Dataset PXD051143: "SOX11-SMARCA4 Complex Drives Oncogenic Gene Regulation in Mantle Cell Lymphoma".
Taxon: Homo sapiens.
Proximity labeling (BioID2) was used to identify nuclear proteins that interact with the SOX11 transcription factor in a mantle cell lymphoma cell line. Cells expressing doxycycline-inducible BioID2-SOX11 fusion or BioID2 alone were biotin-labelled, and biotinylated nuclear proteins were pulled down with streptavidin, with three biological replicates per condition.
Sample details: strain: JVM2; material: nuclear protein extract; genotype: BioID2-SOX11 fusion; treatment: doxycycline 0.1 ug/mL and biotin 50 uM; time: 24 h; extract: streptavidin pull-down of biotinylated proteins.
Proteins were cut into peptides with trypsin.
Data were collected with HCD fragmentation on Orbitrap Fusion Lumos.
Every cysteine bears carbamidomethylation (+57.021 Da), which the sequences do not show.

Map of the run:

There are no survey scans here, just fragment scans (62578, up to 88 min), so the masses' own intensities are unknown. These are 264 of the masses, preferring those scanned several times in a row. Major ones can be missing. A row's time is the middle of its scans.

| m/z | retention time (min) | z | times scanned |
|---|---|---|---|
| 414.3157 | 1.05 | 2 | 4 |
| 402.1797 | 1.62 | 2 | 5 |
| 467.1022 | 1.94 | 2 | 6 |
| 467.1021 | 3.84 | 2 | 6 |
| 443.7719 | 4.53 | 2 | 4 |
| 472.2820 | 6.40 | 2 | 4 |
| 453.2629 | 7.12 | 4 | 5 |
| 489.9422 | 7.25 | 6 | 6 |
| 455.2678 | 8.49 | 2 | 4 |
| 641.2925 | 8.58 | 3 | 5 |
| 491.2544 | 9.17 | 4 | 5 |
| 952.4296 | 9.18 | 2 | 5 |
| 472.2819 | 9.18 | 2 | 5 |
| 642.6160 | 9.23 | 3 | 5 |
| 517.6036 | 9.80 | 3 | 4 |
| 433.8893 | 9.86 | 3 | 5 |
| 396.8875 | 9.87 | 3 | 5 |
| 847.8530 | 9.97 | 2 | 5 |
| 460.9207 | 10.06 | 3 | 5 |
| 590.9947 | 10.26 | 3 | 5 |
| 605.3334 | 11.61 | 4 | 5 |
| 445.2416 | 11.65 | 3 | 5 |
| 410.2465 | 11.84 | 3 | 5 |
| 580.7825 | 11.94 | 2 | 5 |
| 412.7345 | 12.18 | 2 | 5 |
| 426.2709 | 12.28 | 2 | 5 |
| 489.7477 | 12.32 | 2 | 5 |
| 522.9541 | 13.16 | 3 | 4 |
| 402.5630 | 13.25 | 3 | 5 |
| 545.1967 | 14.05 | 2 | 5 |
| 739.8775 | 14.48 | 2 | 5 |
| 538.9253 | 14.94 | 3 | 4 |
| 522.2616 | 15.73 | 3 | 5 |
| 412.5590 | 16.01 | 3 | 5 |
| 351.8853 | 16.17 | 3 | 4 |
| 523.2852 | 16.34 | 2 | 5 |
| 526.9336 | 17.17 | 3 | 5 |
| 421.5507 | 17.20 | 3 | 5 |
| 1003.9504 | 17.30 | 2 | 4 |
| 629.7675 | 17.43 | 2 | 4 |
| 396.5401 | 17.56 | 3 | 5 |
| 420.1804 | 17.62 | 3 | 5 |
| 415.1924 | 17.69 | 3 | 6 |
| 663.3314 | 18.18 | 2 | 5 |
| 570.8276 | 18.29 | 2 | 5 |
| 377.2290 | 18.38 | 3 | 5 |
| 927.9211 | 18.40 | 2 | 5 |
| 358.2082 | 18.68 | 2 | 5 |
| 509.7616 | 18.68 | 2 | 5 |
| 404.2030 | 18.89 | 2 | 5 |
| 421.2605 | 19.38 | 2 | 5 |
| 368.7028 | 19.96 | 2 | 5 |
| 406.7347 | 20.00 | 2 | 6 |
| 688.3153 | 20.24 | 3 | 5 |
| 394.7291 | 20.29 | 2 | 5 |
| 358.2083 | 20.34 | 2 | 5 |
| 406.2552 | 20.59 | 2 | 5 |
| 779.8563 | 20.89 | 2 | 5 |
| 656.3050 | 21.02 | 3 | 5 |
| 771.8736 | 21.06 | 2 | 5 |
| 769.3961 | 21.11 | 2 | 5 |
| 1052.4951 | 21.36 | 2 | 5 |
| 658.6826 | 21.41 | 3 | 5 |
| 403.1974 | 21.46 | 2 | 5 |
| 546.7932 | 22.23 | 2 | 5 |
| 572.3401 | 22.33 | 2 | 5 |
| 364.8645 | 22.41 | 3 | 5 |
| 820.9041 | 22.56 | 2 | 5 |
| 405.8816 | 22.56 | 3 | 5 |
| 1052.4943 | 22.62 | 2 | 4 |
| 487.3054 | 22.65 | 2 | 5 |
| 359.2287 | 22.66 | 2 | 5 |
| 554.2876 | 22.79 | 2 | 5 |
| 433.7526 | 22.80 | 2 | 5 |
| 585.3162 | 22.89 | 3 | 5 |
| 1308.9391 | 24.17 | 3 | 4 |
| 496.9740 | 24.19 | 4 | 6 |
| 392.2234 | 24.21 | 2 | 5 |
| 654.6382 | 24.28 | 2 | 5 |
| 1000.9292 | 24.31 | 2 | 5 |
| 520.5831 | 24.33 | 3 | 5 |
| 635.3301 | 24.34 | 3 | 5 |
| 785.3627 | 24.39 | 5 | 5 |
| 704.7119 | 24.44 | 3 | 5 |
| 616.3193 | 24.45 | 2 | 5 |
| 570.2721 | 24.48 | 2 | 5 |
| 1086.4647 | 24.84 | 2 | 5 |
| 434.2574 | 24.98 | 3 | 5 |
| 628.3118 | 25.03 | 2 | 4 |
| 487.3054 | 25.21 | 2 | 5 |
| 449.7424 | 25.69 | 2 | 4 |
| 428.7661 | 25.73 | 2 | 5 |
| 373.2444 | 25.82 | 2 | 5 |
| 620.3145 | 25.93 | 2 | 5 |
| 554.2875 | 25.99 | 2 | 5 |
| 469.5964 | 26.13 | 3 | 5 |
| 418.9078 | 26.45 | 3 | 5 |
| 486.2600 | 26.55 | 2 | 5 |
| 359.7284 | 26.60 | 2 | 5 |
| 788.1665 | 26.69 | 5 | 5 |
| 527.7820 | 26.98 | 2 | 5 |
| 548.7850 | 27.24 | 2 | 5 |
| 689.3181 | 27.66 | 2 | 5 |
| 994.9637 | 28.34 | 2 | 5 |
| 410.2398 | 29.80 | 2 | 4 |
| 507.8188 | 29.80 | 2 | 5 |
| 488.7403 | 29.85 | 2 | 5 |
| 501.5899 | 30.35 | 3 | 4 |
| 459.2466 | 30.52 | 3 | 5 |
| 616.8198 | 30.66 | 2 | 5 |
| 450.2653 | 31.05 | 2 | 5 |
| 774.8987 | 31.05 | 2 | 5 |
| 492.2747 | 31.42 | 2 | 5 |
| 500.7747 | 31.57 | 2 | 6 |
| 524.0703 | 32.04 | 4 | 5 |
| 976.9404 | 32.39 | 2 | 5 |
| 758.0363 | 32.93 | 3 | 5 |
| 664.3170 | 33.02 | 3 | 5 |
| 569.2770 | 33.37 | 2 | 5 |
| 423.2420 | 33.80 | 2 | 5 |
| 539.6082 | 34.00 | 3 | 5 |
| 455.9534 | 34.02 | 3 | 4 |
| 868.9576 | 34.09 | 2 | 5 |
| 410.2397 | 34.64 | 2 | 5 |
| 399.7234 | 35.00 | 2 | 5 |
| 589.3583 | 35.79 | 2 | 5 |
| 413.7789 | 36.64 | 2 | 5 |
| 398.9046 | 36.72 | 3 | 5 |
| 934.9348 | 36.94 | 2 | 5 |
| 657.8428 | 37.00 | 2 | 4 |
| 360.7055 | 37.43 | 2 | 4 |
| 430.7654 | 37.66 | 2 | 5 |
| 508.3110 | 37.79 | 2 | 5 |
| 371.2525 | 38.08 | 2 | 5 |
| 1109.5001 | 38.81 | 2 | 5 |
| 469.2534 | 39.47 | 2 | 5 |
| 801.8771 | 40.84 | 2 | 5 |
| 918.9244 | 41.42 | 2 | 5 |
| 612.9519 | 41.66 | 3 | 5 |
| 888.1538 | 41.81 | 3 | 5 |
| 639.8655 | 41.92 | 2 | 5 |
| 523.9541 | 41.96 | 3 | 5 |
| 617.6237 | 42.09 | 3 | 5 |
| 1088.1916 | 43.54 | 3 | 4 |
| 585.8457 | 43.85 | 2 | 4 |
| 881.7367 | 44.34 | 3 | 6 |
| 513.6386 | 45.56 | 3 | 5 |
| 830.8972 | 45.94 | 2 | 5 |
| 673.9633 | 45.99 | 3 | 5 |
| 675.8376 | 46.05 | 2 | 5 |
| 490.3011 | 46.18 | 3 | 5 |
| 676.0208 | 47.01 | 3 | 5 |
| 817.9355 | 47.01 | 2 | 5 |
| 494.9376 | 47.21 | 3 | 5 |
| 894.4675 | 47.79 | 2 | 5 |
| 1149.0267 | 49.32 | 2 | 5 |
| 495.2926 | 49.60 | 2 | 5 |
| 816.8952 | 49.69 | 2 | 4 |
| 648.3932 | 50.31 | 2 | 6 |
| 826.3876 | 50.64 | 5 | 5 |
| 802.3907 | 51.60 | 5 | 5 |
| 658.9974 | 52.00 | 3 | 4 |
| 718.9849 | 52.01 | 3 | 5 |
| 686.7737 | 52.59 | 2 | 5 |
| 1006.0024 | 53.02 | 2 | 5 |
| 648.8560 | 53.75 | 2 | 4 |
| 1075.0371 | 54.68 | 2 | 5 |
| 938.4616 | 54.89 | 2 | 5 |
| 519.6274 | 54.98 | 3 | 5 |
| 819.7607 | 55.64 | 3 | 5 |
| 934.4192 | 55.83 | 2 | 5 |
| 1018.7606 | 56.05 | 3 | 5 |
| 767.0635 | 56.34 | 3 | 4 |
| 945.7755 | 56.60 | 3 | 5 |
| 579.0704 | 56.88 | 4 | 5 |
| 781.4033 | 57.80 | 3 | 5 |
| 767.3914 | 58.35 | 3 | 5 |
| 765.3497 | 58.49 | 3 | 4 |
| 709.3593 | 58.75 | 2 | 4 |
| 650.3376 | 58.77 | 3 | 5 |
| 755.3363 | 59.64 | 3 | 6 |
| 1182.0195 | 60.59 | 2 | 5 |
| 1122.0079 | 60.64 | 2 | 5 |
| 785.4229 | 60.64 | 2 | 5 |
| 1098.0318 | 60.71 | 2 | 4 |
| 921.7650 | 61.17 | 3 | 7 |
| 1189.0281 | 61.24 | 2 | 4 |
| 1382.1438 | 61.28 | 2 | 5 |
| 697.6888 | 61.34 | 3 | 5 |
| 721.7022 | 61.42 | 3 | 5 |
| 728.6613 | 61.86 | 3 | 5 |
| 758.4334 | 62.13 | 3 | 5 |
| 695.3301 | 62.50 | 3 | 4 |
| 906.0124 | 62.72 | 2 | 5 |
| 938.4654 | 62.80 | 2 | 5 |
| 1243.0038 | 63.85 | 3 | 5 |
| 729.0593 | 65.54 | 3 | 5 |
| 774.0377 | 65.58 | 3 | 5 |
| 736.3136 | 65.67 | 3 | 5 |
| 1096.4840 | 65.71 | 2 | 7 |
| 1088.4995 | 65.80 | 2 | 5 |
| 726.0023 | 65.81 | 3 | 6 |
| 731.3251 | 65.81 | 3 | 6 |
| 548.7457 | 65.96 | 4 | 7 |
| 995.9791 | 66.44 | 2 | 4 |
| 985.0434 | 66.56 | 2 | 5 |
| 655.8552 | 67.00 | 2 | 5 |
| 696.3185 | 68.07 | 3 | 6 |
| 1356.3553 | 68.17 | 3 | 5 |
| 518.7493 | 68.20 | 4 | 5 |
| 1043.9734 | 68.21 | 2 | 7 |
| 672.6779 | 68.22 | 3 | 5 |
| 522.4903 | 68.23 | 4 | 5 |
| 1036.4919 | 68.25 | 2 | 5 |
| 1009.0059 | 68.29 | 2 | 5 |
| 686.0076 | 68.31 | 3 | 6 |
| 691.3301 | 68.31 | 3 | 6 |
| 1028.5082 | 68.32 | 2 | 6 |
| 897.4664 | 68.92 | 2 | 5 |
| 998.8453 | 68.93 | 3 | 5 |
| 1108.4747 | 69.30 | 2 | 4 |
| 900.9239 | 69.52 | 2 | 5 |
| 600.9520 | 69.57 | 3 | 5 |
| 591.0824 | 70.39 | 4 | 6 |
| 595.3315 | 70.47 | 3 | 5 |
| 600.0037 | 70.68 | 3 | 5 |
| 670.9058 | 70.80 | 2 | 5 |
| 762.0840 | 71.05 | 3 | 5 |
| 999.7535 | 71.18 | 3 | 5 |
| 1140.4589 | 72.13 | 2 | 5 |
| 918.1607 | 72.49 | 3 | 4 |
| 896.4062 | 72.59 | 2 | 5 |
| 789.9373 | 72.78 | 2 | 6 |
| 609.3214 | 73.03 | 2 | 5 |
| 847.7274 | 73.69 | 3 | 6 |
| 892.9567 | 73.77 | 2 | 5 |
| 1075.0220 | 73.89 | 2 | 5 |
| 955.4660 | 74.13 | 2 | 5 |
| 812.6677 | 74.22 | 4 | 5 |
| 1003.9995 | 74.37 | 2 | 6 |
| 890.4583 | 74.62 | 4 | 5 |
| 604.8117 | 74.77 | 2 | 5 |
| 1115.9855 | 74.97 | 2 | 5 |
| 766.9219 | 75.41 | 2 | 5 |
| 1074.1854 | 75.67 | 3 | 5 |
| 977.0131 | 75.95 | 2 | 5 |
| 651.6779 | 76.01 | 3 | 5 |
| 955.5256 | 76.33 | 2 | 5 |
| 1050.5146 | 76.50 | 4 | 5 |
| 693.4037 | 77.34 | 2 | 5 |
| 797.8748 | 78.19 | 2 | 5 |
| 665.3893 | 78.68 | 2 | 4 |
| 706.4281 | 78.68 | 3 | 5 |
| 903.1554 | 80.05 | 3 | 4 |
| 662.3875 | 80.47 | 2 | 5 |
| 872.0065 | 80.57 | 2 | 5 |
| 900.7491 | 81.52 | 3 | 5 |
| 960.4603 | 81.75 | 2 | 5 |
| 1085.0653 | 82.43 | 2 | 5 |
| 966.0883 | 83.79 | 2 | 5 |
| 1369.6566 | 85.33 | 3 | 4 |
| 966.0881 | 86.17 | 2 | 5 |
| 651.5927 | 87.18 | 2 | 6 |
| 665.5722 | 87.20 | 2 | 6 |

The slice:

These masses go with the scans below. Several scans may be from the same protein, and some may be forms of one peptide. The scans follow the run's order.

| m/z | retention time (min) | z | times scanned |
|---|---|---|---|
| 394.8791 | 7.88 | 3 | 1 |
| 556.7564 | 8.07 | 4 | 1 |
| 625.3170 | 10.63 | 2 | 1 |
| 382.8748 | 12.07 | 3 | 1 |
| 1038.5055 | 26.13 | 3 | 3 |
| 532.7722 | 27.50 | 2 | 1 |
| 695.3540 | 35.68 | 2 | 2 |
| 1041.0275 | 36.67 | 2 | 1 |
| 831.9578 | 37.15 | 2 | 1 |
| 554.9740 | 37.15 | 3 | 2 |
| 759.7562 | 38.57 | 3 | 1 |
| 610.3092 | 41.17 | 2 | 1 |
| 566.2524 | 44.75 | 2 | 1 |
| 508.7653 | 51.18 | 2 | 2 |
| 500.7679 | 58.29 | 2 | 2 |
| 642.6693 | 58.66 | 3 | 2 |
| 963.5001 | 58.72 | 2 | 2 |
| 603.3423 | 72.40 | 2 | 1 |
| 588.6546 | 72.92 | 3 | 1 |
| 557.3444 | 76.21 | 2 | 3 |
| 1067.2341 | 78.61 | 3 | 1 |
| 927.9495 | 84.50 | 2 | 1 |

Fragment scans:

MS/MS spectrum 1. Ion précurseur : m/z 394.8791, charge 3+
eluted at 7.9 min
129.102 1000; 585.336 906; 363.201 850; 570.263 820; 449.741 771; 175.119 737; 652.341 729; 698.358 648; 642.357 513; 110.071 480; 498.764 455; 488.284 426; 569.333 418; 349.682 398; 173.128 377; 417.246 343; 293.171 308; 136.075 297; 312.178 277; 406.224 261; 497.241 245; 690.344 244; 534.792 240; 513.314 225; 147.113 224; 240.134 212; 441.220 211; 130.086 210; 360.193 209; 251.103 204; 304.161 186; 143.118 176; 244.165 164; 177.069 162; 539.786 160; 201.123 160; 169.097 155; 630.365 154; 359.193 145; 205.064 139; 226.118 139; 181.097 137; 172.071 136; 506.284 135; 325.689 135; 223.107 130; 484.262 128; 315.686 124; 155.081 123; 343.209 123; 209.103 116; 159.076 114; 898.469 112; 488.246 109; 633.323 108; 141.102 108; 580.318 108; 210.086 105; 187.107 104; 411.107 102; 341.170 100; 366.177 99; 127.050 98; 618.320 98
ID: NGLSLKEEHR - 0.99
Peak annotations:
immonium H	110.071
b2	172.071
y1	175.119
y2	312.178
y5-NH3++	341.170
y5++	349.682
y6++	406.224
y3	441.220
y7++	449.741
y8++	506.284
y9++	534.792
y4	570.263
y5	698.358
y7	898.469

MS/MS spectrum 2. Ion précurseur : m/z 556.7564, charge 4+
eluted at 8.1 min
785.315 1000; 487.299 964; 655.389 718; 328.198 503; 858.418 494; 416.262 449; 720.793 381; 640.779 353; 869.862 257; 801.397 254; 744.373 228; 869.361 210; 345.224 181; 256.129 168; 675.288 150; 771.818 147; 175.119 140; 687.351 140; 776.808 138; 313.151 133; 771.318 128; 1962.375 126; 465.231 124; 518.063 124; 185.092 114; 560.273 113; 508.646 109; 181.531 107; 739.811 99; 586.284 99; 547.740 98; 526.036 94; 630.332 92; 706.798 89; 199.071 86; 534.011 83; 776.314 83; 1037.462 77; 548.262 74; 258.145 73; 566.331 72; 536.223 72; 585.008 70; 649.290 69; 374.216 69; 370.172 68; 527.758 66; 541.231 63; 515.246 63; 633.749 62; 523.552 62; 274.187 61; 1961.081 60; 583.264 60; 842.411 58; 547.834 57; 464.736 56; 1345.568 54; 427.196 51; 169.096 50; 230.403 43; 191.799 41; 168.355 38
ID: KEEAGAGEQHQDCEPAAAAVR - 0.99
Peak annotations:
PA internal	169.096
y1	175.119
b3-H2O++	185.092
b2	258.145
y2	274.187
b7-H2O++	313.151
y7++	328.198
y3	345.224
y4	416.262
y5	487.299
b5	515.246
b11++	583.264
b6	586.284
b12++	640.779
y7	655.389
b13++	720.793
b14-H2O++	776.314
b14-NH3++	776.808
b14++	785.315
b16++	869.361
b16++ isotope	869.862
b10	1037.462

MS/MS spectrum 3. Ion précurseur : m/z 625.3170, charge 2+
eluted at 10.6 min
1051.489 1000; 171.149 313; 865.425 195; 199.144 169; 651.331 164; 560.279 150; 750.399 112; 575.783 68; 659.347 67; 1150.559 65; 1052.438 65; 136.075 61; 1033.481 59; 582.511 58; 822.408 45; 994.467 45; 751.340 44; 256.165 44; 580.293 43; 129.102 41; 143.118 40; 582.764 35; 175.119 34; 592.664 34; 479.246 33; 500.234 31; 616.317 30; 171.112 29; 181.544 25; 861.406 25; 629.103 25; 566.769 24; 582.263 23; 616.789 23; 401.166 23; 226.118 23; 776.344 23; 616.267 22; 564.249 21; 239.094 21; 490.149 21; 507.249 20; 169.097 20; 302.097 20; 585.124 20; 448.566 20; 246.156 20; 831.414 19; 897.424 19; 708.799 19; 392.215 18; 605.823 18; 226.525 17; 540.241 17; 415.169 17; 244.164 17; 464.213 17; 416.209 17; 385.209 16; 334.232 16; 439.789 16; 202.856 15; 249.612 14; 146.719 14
ID: VVGEDVATSSSAK - 0.99
Peak annotations:
y1-H2O	129.102
VA-CO internal	143.118
VA internal	171.112
a2	171.149
b2	199.144
b3	256.165
GED internal	302.097
b4	385.209
y4	392.215
VGED internal	401.166
y5	479.246
b5	500.234
y12++	575.783
y6	580.293
p-H2O++	616.317
y7	651.331
y8	750.399
y9	865.425
y10	994.467
y11-H2O	1033.481
y11	1051.489
y12	1150.559

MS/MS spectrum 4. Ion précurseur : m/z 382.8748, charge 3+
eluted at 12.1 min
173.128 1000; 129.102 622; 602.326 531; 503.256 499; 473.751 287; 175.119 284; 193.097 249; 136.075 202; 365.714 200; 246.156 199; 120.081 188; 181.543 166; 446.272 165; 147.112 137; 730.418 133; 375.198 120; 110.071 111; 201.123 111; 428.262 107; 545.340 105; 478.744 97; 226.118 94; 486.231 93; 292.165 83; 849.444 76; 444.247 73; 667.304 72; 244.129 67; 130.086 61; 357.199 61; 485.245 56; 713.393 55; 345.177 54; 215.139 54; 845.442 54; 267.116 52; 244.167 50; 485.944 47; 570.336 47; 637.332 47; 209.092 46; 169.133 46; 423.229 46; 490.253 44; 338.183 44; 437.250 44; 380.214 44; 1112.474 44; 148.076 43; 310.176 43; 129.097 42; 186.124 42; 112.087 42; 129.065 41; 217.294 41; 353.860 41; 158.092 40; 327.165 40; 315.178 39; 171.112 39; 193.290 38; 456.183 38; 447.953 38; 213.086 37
ID: SLTDKVQEAR - 0.99
Peak annotations:
immonium R-NH3	112.087
y1-NH3	158.092
a2	173.128
y1	175.119
b2	201.123
LT internal	215.139
DK internal	244.129
y2	246.156
TDK-H2O internal	327.165
TDK internal	345.177
y6-NH3++	357.199
y6++	365.714
y3	375.198
y7++	423.229
TDKV internal	444.247
y8++	473.751
y4-H2O	485.245
y4-NH3	486.231
y4	503.256
y5	602.326
y6-NH3	713.393
y6	730.418
y7	845.442

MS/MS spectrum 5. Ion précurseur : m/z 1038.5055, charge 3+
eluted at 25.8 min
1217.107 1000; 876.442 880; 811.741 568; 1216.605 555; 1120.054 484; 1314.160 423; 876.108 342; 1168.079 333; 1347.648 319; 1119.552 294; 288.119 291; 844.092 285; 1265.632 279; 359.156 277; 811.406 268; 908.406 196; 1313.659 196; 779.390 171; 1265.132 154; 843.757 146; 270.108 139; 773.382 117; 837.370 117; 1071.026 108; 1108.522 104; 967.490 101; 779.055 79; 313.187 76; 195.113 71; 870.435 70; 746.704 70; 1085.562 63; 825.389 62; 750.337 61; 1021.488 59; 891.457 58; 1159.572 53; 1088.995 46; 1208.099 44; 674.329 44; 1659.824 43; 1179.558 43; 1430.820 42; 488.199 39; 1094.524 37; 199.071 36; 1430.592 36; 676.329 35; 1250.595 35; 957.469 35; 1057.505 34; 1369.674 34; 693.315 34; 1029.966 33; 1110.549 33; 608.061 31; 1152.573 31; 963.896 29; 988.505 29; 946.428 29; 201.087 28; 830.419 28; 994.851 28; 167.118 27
ID: [Acetyl]-SSAAEPPPPPPPESAPSKPAASIASGGSNSSNK - 0.99
Peak annotations:
b2-H2O	199.071
b3-H2O	270.108
b3	288.119
PSK internal	313.187
b4	359.156
b5	488.199
y15++	674.329
y7	693.315
y8	750.337
y17-NH3++	773.382
y18++	830.419
y9	837.370
y10	908.406
y11	1021.488
y23++	1071.026
y12	1108.522
y24-H2O++	1110.549
y24++	1119.552
y24++ isotope	1120.054
y25-NH3++	1159.572
y25++	1168.079
y13	1179.558
y26-NH3++	1208.099
y26++	1216.605
y26++ isotope	1217.107
y14	1250.595
y27++	1265.132
y27++ isotope	1265.632
y28++	1313.659
y28++ isotope	1314.160
y15	1347.648
y29-NH3++	1369.674
y18	1659.824

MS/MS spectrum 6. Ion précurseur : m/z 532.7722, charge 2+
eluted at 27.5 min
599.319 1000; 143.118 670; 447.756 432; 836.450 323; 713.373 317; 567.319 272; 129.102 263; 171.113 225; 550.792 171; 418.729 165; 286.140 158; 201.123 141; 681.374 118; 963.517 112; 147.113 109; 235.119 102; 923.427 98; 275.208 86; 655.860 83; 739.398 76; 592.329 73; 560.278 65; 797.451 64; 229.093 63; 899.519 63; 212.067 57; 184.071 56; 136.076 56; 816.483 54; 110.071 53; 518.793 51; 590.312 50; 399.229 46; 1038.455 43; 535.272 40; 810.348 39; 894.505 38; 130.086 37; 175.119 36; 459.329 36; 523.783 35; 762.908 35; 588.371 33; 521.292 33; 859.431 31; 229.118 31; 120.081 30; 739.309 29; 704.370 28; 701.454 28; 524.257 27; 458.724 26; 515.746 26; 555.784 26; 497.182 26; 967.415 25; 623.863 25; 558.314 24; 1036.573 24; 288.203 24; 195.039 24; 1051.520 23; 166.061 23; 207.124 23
ID: NNPFASSISK - 0.99
Peak annotations:
immonium F	120.081
y1-H2O	129.102
y1-NH3	130.086
y1	147.113
b2-NH3	212.067
b2	229.093
y8++	418.729
y5	521.292
p-NH3++	524.257
y6	592.329
y7	739.398
y8	836.450
Looks chimeric with: AVDIPHM[Oxidation]DIEALKK, 3+, precursor 532.62. Ions: b2 171.113, y2 275.208, b3 286.140, y4 459.329, y5 588.371, y6 701.454, y7 816.483, y8 963.517

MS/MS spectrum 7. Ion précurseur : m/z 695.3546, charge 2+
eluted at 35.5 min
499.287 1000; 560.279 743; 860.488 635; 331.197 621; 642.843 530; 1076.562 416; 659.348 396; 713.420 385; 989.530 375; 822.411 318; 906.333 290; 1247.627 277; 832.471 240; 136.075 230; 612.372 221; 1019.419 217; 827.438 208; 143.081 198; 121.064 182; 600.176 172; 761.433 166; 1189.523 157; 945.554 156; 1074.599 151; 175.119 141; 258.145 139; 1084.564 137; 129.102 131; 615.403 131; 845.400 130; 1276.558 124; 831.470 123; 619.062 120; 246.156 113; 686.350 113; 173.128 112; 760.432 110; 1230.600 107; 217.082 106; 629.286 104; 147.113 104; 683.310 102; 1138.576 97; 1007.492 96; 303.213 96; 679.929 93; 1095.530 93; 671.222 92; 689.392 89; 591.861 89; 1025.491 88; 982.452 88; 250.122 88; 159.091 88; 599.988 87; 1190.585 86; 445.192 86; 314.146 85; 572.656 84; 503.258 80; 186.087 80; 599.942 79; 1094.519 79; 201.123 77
ID: AAGNSEFTLPAPSK - 0.99
Peak annotations:
y1-H2O	129.102
b2	143.081
y1	147.113
b4	314.146
y3	331.197
y5	499.287
y6	612.372
p-H2O++	686.350
y7	713.420
y8	860.488
y9	989.530
y10	1076.562
y12-NH3	1230.600
y12	1247.627

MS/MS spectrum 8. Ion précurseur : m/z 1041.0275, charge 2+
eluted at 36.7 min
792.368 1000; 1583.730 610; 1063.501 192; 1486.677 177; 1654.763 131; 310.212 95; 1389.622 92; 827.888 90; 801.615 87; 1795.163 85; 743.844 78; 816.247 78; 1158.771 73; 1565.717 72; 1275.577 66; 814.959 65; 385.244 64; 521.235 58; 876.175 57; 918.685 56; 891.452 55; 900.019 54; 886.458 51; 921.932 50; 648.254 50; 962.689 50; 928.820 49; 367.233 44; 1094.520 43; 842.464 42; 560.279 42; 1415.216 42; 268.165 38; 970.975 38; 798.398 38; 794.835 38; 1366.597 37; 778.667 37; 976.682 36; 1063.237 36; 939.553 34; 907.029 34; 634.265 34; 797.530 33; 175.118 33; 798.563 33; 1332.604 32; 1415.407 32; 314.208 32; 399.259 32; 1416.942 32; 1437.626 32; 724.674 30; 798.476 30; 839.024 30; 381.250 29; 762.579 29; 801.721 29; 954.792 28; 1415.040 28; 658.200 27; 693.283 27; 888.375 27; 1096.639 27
ID: LTLVAPPGGPN[Deamidated]GDSSGGTQGVAK - 0.90
Peak annotations:
VAP internal	268.165
b3-H2O	310.212
TLV internal	314.208
LVAP internal	381.250
TLVA internal	385.244
PPGGPN[Deamidated] internal	521.235
y17++	743.844
y18++	792.368
y19++	827.888
y10	891.452
y12	1063.501
y14	1275.577
y15	1332.604
y16	1389.622
y17	1486.677
y18-H2O	1565.717
y18	1583.730
y19	1654.763

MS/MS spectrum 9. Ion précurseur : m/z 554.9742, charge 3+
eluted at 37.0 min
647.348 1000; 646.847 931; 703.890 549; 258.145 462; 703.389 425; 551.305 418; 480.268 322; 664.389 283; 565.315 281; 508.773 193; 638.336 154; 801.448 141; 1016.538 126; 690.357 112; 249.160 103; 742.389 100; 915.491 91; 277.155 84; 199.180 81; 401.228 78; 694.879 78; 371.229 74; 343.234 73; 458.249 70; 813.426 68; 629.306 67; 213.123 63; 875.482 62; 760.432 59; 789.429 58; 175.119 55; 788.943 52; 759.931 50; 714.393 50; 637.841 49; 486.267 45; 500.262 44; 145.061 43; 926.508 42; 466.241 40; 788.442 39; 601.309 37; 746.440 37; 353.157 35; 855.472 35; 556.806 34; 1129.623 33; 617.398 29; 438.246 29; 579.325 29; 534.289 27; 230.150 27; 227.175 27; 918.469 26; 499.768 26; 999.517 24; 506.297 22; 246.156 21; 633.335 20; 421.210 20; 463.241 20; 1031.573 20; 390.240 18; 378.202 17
ID: SGLIYLTNHIAPHAR - 0.99
Peak annotations:
b2	145.061
y1	175.119
LI-CO internal	199.180
LI internal	227.175
a3	230.150
y2	246.156
IY-CO internal	249.160
b3	258.145
IY internal	277.155
a4	343.234
TNH internal	353.157
b4	371.229
YLT internal	378.202
LIY internal	390.240
y7++	401.228
y8++	458.249
y4-NH3	463.241
LTNH internal	466.241
y4	480.268
y9-H2O++	499.768
b9++	500.262
a5	506.297
y9++	508.773
b5	534.289
y5	551.305
b10++	556.806
y10++	565.315
y11-H2O++	637.841
y11-NH3++	638.336
y11++	646.847
y11++ isotope	647.348
y6	664.389
y12-NH3++	694.879
y12++	703.389
y12++ isotope	703.890
y13++	759.931
y13++ isotope	760.432
y14++	788.442
y14++ isotope	788.943
y7	801.448
y8	915.491
b9	999.517
y9	1016.538
y10	1129.623
Looks chimeric with: RTDIFGVEETAIGKK, 3+, precursor 555.31. Ions: b4 486.267, y6 617.398, b5 633.335, b6 690.357, y7 746.440, b7 789.429, y8 875.482, b8 918.469, y10 1031.573

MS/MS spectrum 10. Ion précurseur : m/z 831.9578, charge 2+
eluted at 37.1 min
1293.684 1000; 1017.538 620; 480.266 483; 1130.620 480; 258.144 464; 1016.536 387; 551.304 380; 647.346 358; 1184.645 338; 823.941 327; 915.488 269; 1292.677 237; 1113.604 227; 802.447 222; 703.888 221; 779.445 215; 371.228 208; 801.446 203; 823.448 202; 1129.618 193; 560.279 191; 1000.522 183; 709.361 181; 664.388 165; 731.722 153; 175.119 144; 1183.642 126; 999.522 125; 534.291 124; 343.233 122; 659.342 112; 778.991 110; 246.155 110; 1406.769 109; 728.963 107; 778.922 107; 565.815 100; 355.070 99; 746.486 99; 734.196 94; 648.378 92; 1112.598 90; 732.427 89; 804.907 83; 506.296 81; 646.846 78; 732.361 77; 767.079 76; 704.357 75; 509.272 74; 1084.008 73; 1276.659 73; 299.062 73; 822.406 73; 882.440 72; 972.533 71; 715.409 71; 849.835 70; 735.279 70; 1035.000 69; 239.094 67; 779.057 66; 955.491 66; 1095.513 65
The same neutral mass as scan 9, at another charge and at about the same time. Shared peaks include scan 9's y4, y5, y6, y7, y8, y9, y10 and y11++.
ID: SGLIYLTNHIAPHAR - 0.99
Peak annotations:
y1	175.119
y2	246.155
b3	258.144
a4	343.233
b4	371.228
y4	480.266
a5	506.296
b5	534.291
y5	551.304
y11++	646.846
y6	664.388
y7	801.446
p-NH3++	823.448
y8	915.488
b9	999.522
y9	1016.536
b10	1112.598
y10	1129.618
b11	1183.642
y11	1292.677

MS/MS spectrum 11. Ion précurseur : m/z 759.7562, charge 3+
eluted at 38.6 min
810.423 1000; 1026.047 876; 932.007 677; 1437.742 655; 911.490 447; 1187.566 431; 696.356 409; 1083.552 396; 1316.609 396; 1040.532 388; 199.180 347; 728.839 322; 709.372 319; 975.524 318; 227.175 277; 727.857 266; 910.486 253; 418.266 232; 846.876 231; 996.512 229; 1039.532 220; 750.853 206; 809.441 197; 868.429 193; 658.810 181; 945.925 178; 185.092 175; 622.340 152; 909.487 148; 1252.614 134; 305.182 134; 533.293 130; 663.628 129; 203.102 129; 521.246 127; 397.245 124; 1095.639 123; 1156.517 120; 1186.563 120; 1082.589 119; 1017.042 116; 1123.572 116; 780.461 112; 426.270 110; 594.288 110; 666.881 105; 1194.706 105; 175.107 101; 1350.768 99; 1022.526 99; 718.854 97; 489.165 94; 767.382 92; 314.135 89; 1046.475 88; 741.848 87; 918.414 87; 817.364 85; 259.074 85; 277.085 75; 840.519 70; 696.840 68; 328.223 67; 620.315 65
ID: LLTSPSLKPSAVSSVTSSTSLSK - 0.99
Peak annotations:
SP internal	185.092
a2	199.180
b2	227.175
b3	328.223
b4-H2O	397.245
PSLK internal	426.270
y6	622.340
y7	709.372
y8	810.423
b8	840.519
y9	909.487
y19++	932.007
y20++	975.524
y10	996.512
y21-H2O++	1017.042
y21++	1026.047
y22++	1082.589
y11	1083.552
b11	1095.639
b12	1194.706
b14-H2O	1350.768
y15	1437.742
Looks chimeric with: TTEM[Oxidation]ETIYDLGTK, 2+, precursor 759.35. Ions: b2 203.102, y3 305.182, y4 418.266, y5 533.293, y6 696.356, y7 809.441, y8 910.486, y9 1039.532, y10 1186.563

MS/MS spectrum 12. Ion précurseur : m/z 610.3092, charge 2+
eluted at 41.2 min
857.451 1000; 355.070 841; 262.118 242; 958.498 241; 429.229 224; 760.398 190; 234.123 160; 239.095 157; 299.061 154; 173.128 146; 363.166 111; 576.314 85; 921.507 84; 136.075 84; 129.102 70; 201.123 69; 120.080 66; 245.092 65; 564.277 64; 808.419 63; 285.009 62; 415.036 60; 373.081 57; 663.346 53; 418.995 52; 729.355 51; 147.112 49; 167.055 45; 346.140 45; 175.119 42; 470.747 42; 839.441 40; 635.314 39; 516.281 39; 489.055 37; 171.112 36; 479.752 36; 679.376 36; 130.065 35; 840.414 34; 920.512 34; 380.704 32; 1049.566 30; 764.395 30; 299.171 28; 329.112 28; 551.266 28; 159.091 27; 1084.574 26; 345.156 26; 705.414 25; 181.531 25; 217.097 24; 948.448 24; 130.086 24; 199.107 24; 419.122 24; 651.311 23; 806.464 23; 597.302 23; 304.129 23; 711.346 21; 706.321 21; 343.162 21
ID: NFTPPSPFANK - 0.99
Peak annotations:
immonium F	120.080
y1-H2O	129.102
y1-NH3	130.086
y1	147.112
TP-CO internal	171.112
TP internal	199.107
a2	234.123
b2-NH3	245.092
b2	262.118
b3-H2O	345.156
b3-NH3	346.140
b3	363.166
y7++	380.704
y8++	429.229
y9-H2O++	470.747
y9++	479.752
y5	576.314
PPSPFA internal	597.302
y6	663.346
y7	760.398
y8-H2O	839.441
y8	857.451
y9	958.498

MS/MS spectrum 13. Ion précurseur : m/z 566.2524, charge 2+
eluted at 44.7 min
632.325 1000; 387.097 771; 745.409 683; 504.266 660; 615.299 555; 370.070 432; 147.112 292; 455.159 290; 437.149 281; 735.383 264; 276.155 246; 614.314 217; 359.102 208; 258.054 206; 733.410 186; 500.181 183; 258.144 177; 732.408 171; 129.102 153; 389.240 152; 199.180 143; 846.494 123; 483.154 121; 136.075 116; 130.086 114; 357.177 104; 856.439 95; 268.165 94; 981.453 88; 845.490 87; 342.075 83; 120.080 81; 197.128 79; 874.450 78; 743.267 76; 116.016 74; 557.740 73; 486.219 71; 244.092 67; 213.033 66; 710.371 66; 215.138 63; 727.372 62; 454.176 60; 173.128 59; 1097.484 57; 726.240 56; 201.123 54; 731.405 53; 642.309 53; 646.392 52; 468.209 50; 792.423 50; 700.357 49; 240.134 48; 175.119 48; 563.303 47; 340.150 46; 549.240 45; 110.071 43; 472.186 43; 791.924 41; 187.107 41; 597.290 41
ID: CN[Ammonia-loss]ELQDIEK - 0.90
Peak annotations:
y1-H2O	129.102
y1-NH3	130.086
y1	147.112
QD internal	244.092
b2	258.054
y2-H2O	258.144
y2	276.155
N[Ammonia-loss]EL internal	340.150
LQD internal	357.177
a3	359.102
b3-NH3	370.070
b3	387.097
y3	389.240
N[Ammonia-loss]ELQ internal	468.209
a4	472.186
b4-NH3	483.154
ELQD internal	486.219
b4	500.181
y4	504.266
p-NH3++	557.740
y5-H2O	614.314
y5-NH3	615.299
y5	632.325
b6-NH3	726.240
b6	743.267
y6	745.409
y7-H2O	856.439
y7	874.450

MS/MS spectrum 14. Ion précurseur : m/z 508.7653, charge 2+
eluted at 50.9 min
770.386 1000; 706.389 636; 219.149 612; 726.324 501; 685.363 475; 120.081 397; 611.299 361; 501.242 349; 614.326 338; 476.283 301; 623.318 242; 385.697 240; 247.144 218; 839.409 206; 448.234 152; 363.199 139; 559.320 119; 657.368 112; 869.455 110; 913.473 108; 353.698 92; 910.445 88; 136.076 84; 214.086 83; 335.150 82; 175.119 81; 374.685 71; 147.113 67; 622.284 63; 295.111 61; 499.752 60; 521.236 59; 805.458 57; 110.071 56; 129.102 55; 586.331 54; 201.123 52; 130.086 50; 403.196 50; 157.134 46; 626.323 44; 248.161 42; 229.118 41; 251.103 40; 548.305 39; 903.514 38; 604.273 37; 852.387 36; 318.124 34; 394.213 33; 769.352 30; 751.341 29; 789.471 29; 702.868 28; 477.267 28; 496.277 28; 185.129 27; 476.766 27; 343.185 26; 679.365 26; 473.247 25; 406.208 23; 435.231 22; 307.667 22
ID: FVFM[Oxidation]LSTR - 0.99
Peak annotations:
immonium F	120.081
y1	175.119
a2	219.149
b2	247.144
y6-CH4SO++	353.698
y3	363.199
y6++	385.697
b3	394.213
y7++	435.231
y4	476.283
p-CH4SO++	476.766
p-CH4SO++ isotope	477.267
y5-CH4SO	559.320
y5	623.318
y6-CH4SO	706.389
y6	770.386
y7-CH4SO	805.458
y7	869.455
Looks chimeric with: RSGAELALDYLCR, 3+, precursor 508.59. Ions: y2 335.150, y3 448.234, b5 501.242, y4 611.299, b6 614.326, b7 685.363, y5 726.324, y6 839.409, y7 910.445, b9 913.473

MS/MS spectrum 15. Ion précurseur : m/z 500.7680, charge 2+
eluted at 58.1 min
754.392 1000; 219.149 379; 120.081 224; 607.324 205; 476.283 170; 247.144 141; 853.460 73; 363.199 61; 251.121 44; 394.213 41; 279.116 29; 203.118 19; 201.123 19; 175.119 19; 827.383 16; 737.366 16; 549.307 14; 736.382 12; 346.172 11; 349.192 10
Relative to scan 14, the neutral mass is about 15.99 Da lighter. Shared peaks include that scan's b2, b3, y1, y3 and y4. Shifted by that mass: scan 14's y5 to 607.324, y6 to 754.392, y7 to 853.460.
ID: FVFMLSTR - 0.99
Peak annotations:
immonium F	120.081
y1	175.119
LS internal	201.123
a2	219.149
b2	247.144
FM-CO internal	251.121
FM internal	279.116
y3-NH3	346.172
y3	363.199
b3	394.213
y4	476.283
y5	607.324
y6-H2O	736.382
y6-NH3	737.366
y6	754.392
y7	853.460

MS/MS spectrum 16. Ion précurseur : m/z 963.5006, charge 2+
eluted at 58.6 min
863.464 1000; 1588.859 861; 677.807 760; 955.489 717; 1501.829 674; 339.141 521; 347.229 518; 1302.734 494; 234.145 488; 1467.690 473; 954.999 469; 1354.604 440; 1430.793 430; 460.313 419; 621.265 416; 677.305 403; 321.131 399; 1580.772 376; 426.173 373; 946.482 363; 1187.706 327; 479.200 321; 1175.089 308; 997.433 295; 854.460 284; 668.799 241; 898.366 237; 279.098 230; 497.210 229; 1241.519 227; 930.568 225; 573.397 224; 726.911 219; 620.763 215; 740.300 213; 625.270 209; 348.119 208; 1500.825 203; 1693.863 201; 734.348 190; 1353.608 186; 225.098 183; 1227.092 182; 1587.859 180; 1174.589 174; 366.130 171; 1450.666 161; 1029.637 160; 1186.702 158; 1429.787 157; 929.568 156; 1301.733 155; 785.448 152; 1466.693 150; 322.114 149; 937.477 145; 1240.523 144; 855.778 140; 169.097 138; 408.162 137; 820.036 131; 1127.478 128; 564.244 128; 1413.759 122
ID: SNHSAQDSAVENLLLLSK - 0.99
Peak annotations:
HS internal	225.098
y2	234.145
b3-H2O	321.131
b3-NH3	322.114
b3	339.141
y3	347.229
b4-H2O	408.162
b4	426.173
y4	460.313
b5-H2O	479.200
b5	497.210
y5	573.397
b12++	620.763
b6	625.270
b13-NH3++	668.799
b13++	677.305
b7	740.300
b9	898.366
y8	929.568
b10	997.433
y11	1186.702
b12	1240.523
y12	1301.733
b13	1353.608
y13	1429.787
b14	1466.693
y14	1500.825
y15	1587.859

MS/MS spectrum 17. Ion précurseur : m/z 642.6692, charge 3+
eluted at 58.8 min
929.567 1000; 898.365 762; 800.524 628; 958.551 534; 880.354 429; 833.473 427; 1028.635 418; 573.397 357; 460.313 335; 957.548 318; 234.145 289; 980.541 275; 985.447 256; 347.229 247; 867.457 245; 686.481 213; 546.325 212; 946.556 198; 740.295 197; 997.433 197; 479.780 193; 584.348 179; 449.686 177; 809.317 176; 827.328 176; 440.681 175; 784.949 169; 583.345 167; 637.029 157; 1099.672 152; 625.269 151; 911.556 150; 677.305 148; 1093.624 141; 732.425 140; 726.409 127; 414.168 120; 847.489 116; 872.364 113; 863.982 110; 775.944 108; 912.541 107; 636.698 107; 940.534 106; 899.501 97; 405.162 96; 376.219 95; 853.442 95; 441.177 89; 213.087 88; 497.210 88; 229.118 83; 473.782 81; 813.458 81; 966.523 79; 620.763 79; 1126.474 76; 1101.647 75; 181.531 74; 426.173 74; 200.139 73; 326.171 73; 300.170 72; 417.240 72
Same neutral mass as scan 16, in a different charge state and at about the same time. Shared peaks include scan 16's b10, b12++, b13++, y2, y3, y4, y5 and y8.
ID: SNHSAQDSAVENLLLLSK - 0.99
Peak annotations:
VE internal	229.118
y2	234.145
y3	347.229
b8-H2O++	405.162
b8++	414.168
b4	426.173
b9-H2O++	440.681
b9-NH3++	441.177
b9++	449.686
y4	460.313
b5	497.210
y5	573.397
b12++	620.763
b6	625.269
b13++	677.305
y6	686.481
b7	740.295
y7	800.524
b8-H2O	809.317
b8	827.328
b9-H2O	880.354
b9	898.365
y8-H2O	911.556
y8-NH3	912.541
y8	929.567
b10	997.433
y9	1028.635
y10	1099.672
b11	1126.474

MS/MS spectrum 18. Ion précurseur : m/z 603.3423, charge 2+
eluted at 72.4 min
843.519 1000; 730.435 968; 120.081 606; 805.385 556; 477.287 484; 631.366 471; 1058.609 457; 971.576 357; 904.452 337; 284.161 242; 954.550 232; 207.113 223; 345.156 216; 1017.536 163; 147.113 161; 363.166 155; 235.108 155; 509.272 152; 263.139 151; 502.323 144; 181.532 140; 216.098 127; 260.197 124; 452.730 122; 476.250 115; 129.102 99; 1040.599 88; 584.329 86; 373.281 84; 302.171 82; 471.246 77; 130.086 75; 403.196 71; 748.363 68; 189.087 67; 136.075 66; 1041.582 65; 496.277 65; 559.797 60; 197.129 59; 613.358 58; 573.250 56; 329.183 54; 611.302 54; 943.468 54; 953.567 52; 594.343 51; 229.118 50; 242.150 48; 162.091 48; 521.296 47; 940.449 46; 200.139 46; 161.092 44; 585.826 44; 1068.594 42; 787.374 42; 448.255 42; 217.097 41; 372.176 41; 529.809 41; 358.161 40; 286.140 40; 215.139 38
ID: FSQLVEELLK - 0.99
Peak annotations:
immonium F	120.081
y1-H2O	129.102
y1-NH3	130.086
y1	147.113
a2	207.113
SQ internal	216.098
b2-H2O	217.097
VE internal	229.118
b2	235.108
QL internal	242.150
y2	260.197
SQL internal	329.183
b3-H2O	345.156
VEE internal	358.161
b3	363.166
EEL internal	372.176
y3	373.281
a4	448.255
LVEE internal	471.246
b4	476.250
y8-H2O++	477.287
y4	502.323
y9-NH3++	521.296
y9++	529.809
p-H2O++	594.343
y5-H2O	613.358
y5	631.366
y6	730.435
y7	843.519
y8-H2O	953.567
y8-NH3	954.550
y8	971.576
y9-H2O	1040.599
y9	1058.609

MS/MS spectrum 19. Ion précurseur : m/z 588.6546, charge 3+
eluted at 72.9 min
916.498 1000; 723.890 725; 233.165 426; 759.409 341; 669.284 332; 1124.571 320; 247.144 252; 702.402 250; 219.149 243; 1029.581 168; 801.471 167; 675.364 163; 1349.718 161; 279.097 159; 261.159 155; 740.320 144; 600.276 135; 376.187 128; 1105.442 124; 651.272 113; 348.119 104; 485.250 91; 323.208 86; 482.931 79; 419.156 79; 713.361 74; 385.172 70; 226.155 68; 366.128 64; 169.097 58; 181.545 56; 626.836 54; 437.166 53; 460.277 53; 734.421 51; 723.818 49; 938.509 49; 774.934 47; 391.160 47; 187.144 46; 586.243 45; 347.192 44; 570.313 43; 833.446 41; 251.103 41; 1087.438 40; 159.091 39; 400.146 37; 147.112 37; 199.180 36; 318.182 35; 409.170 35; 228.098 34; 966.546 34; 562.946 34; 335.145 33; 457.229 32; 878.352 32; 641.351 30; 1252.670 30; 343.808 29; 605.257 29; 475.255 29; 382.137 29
ID: VFAPPKPSNILDYFR - 0.99
Peak annotations:
a2	219.149
b2	247.144
b3	318.182
PPK internal	323.208
y12+++	482.931
y3	485.250
y4	600.276
y10++	626.836
y11++	675.364
y5	713.361
y12++	723.890
y13++	759.409
b9	938.509
y9	1124.571
y10	1252.670
y11	1349.718

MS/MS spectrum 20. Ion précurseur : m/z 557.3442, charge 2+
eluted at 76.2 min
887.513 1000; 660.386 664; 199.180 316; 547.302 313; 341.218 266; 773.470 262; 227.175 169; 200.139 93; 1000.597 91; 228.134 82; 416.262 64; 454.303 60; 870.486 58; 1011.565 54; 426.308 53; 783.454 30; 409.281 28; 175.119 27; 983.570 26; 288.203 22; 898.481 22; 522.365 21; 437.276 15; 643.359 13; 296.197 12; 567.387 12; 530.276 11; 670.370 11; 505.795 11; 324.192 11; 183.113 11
ID: LLNILMQLR - 0.99
Peak annotations:
y1	175.119
a2	199.180
LN-CO internal	200.139
b2	227.175
LN internal	228.134
y2	288.203
b3-NH3	324.192
b3	341.218
y3	416.262
a4	426.308
b4-NH3	437.276
b4	454.303
y4-NH3	530.276
y4	547.302
b5	567.387
y5-NH3	643.359
y5	660.386
y6	773.470
y7-NH3	870.486
y7	887.513
y8-NH3	983.570
y8	1000.597

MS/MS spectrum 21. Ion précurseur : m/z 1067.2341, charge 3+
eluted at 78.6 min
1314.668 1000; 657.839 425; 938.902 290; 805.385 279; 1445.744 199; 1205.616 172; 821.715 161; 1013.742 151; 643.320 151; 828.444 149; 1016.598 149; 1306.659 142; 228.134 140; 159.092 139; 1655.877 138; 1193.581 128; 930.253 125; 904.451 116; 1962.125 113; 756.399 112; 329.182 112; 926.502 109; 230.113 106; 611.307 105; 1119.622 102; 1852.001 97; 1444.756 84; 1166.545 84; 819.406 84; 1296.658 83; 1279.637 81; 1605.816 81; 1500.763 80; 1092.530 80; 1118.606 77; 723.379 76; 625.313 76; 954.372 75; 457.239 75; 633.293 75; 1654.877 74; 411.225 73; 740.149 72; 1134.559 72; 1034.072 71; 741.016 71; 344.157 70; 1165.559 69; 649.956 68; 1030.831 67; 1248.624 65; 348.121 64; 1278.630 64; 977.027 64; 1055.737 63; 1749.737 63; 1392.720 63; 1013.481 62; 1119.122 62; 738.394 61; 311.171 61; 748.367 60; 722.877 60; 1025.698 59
ID: LSGAM[Oxidation]SSNSLGIITPVPIPVHVLSFSADSSAK selected as M+1 - 0.55; alternatively anything else - 0.45
Peak annotations:
b4-H2O	311.171
b4	329.182
y14++	722.877
y14++ isotope	723.379
b12	1134.559
y12	1248.624
y14	1444.756
b15	1445.744
y16	1654.877
y16 isotope	1655.877
b19	1852.001

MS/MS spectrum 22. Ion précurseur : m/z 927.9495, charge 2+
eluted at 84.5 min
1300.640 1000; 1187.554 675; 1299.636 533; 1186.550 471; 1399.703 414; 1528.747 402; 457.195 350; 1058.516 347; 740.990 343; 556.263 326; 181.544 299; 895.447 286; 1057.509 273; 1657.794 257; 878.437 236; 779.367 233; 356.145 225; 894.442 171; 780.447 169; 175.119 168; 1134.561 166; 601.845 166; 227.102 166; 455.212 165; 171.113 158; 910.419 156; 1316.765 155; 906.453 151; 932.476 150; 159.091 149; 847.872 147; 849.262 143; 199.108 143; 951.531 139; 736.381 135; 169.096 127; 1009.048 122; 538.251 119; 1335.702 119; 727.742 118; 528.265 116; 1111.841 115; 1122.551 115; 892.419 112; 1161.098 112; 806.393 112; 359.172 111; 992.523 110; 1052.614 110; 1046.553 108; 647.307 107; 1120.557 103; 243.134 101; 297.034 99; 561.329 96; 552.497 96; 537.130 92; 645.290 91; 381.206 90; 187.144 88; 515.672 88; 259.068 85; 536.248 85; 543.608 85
ID: TPEEVIEYSAVFWER - 0.99
Peak annotations:
immonium W	159.091
a2	171.113
y1	175.119
b2	199.108
PEE internal	356.145
PEEV internal	455.212
b4	457.195
a5	528.265
b5-H2O	538.251
b5	556.263
y5	736.381
y7	894.442
y8	1057.509
y8 isotope	1058.516
y9	1186.550
y9 isotope	1187.554
y10	1299.636

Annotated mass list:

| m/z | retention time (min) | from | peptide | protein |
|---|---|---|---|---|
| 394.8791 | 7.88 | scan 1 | NGLSLKEEHR | IKZF1 |
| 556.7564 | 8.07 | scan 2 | KEEAGAGEQHQDCEPAAAAVR | UBN1 |
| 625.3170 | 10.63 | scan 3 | VVGEDVATSSSAK | KMT2A |
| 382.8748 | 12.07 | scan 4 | SLTDKVQEAR | KMT2A |
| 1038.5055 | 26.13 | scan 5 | [Acetyl]-SSAAEPPPPPPPESAPSKPAASIASGGSNSSNK | SMARCA5 |
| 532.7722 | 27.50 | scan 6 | NNPFASSISK | UBN1 |
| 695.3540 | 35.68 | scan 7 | AAGNSEFTLPAPSK | UBN1 |
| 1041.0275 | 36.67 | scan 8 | LTLVAPPGGPN[Deamidated]GDSSGGTQGVAK | UBN1 |
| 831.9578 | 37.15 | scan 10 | SGLIYLTNHIAPHAR | IKZF1 |
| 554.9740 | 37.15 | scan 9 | SGLIYLTNHIAPHAR | IKZF1 |
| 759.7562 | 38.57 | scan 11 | LLTSPSLKPSAVSSVTSSTSLSK | UBN1 |
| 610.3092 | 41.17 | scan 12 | NFTPPSPFANK | UBN1 |
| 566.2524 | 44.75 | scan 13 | CN[Ammonia-loss]ELQDIEK | SMARCA5 (or a close relative) |
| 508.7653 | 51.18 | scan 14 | FVFM[Oxidation]LSTR | SMARCA5 |
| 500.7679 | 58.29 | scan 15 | FVFMLSTR | SMARCA5 |
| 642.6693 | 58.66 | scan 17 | SNHSAQDSAVENLLLLSK | IKZF1 |
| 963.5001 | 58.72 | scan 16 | SNHSAQDSAVENLLLLSK | IKZF1 |
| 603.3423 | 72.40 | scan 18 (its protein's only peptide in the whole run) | FSQLVEELLK | BRCA1 (rests on one peptide) |
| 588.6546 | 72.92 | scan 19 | VFAPPKPSNILDYFR | ATAD5 |
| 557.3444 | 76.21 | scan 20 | LLNILMQLR | SMARCA5 (or a close relative) |
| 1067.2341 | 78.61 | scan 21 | LSGAM[Oxidation]SSNSLGIITPVPIPVHVLSFSADSSAK selected as M+1 (uncertain) | UBN1, if the peptide is right |
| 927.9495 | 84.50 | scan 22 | TPEEVIEYSAVFWER | SMARCA5 |

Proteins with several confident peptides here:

- Scans 1, 9, 10, 16 and 17: 3 peptides of DNA-binding protein Ikaros (IKZF1, Q13422). These scans cover residues 361-378 and 409-433 of its 519 residues.
- Scans 2, 6, 7, 8, 11 and 12: 6 peptides of Ubinuclein-1 (UBN1, Q9NPG3). These scans cover residues 26-46, 687-700, 816-826, 901-910 and 964-1009 of its 1134 residues. Scan 21 may belong here too.
- Scans 3 and 4: 2 peptides of Histone-lysine N-methyltransferase 2A (KMT2A, Q03164). These scans cover residues 916-928 and 3692-3701 of its 3969 residues.
- Scans 5, 13, 14, 15, 20 and 22: 5 peptides of SWI/SNF-related matrix-associated actin-dependent regulator of chromatin subfamily A member 5 (SMARCA5, O60264). These scans cover residues 2-34, 446-454, 553-560 and 876-899 of its 1052 residues. 2 of the peptides could also come from a close relative.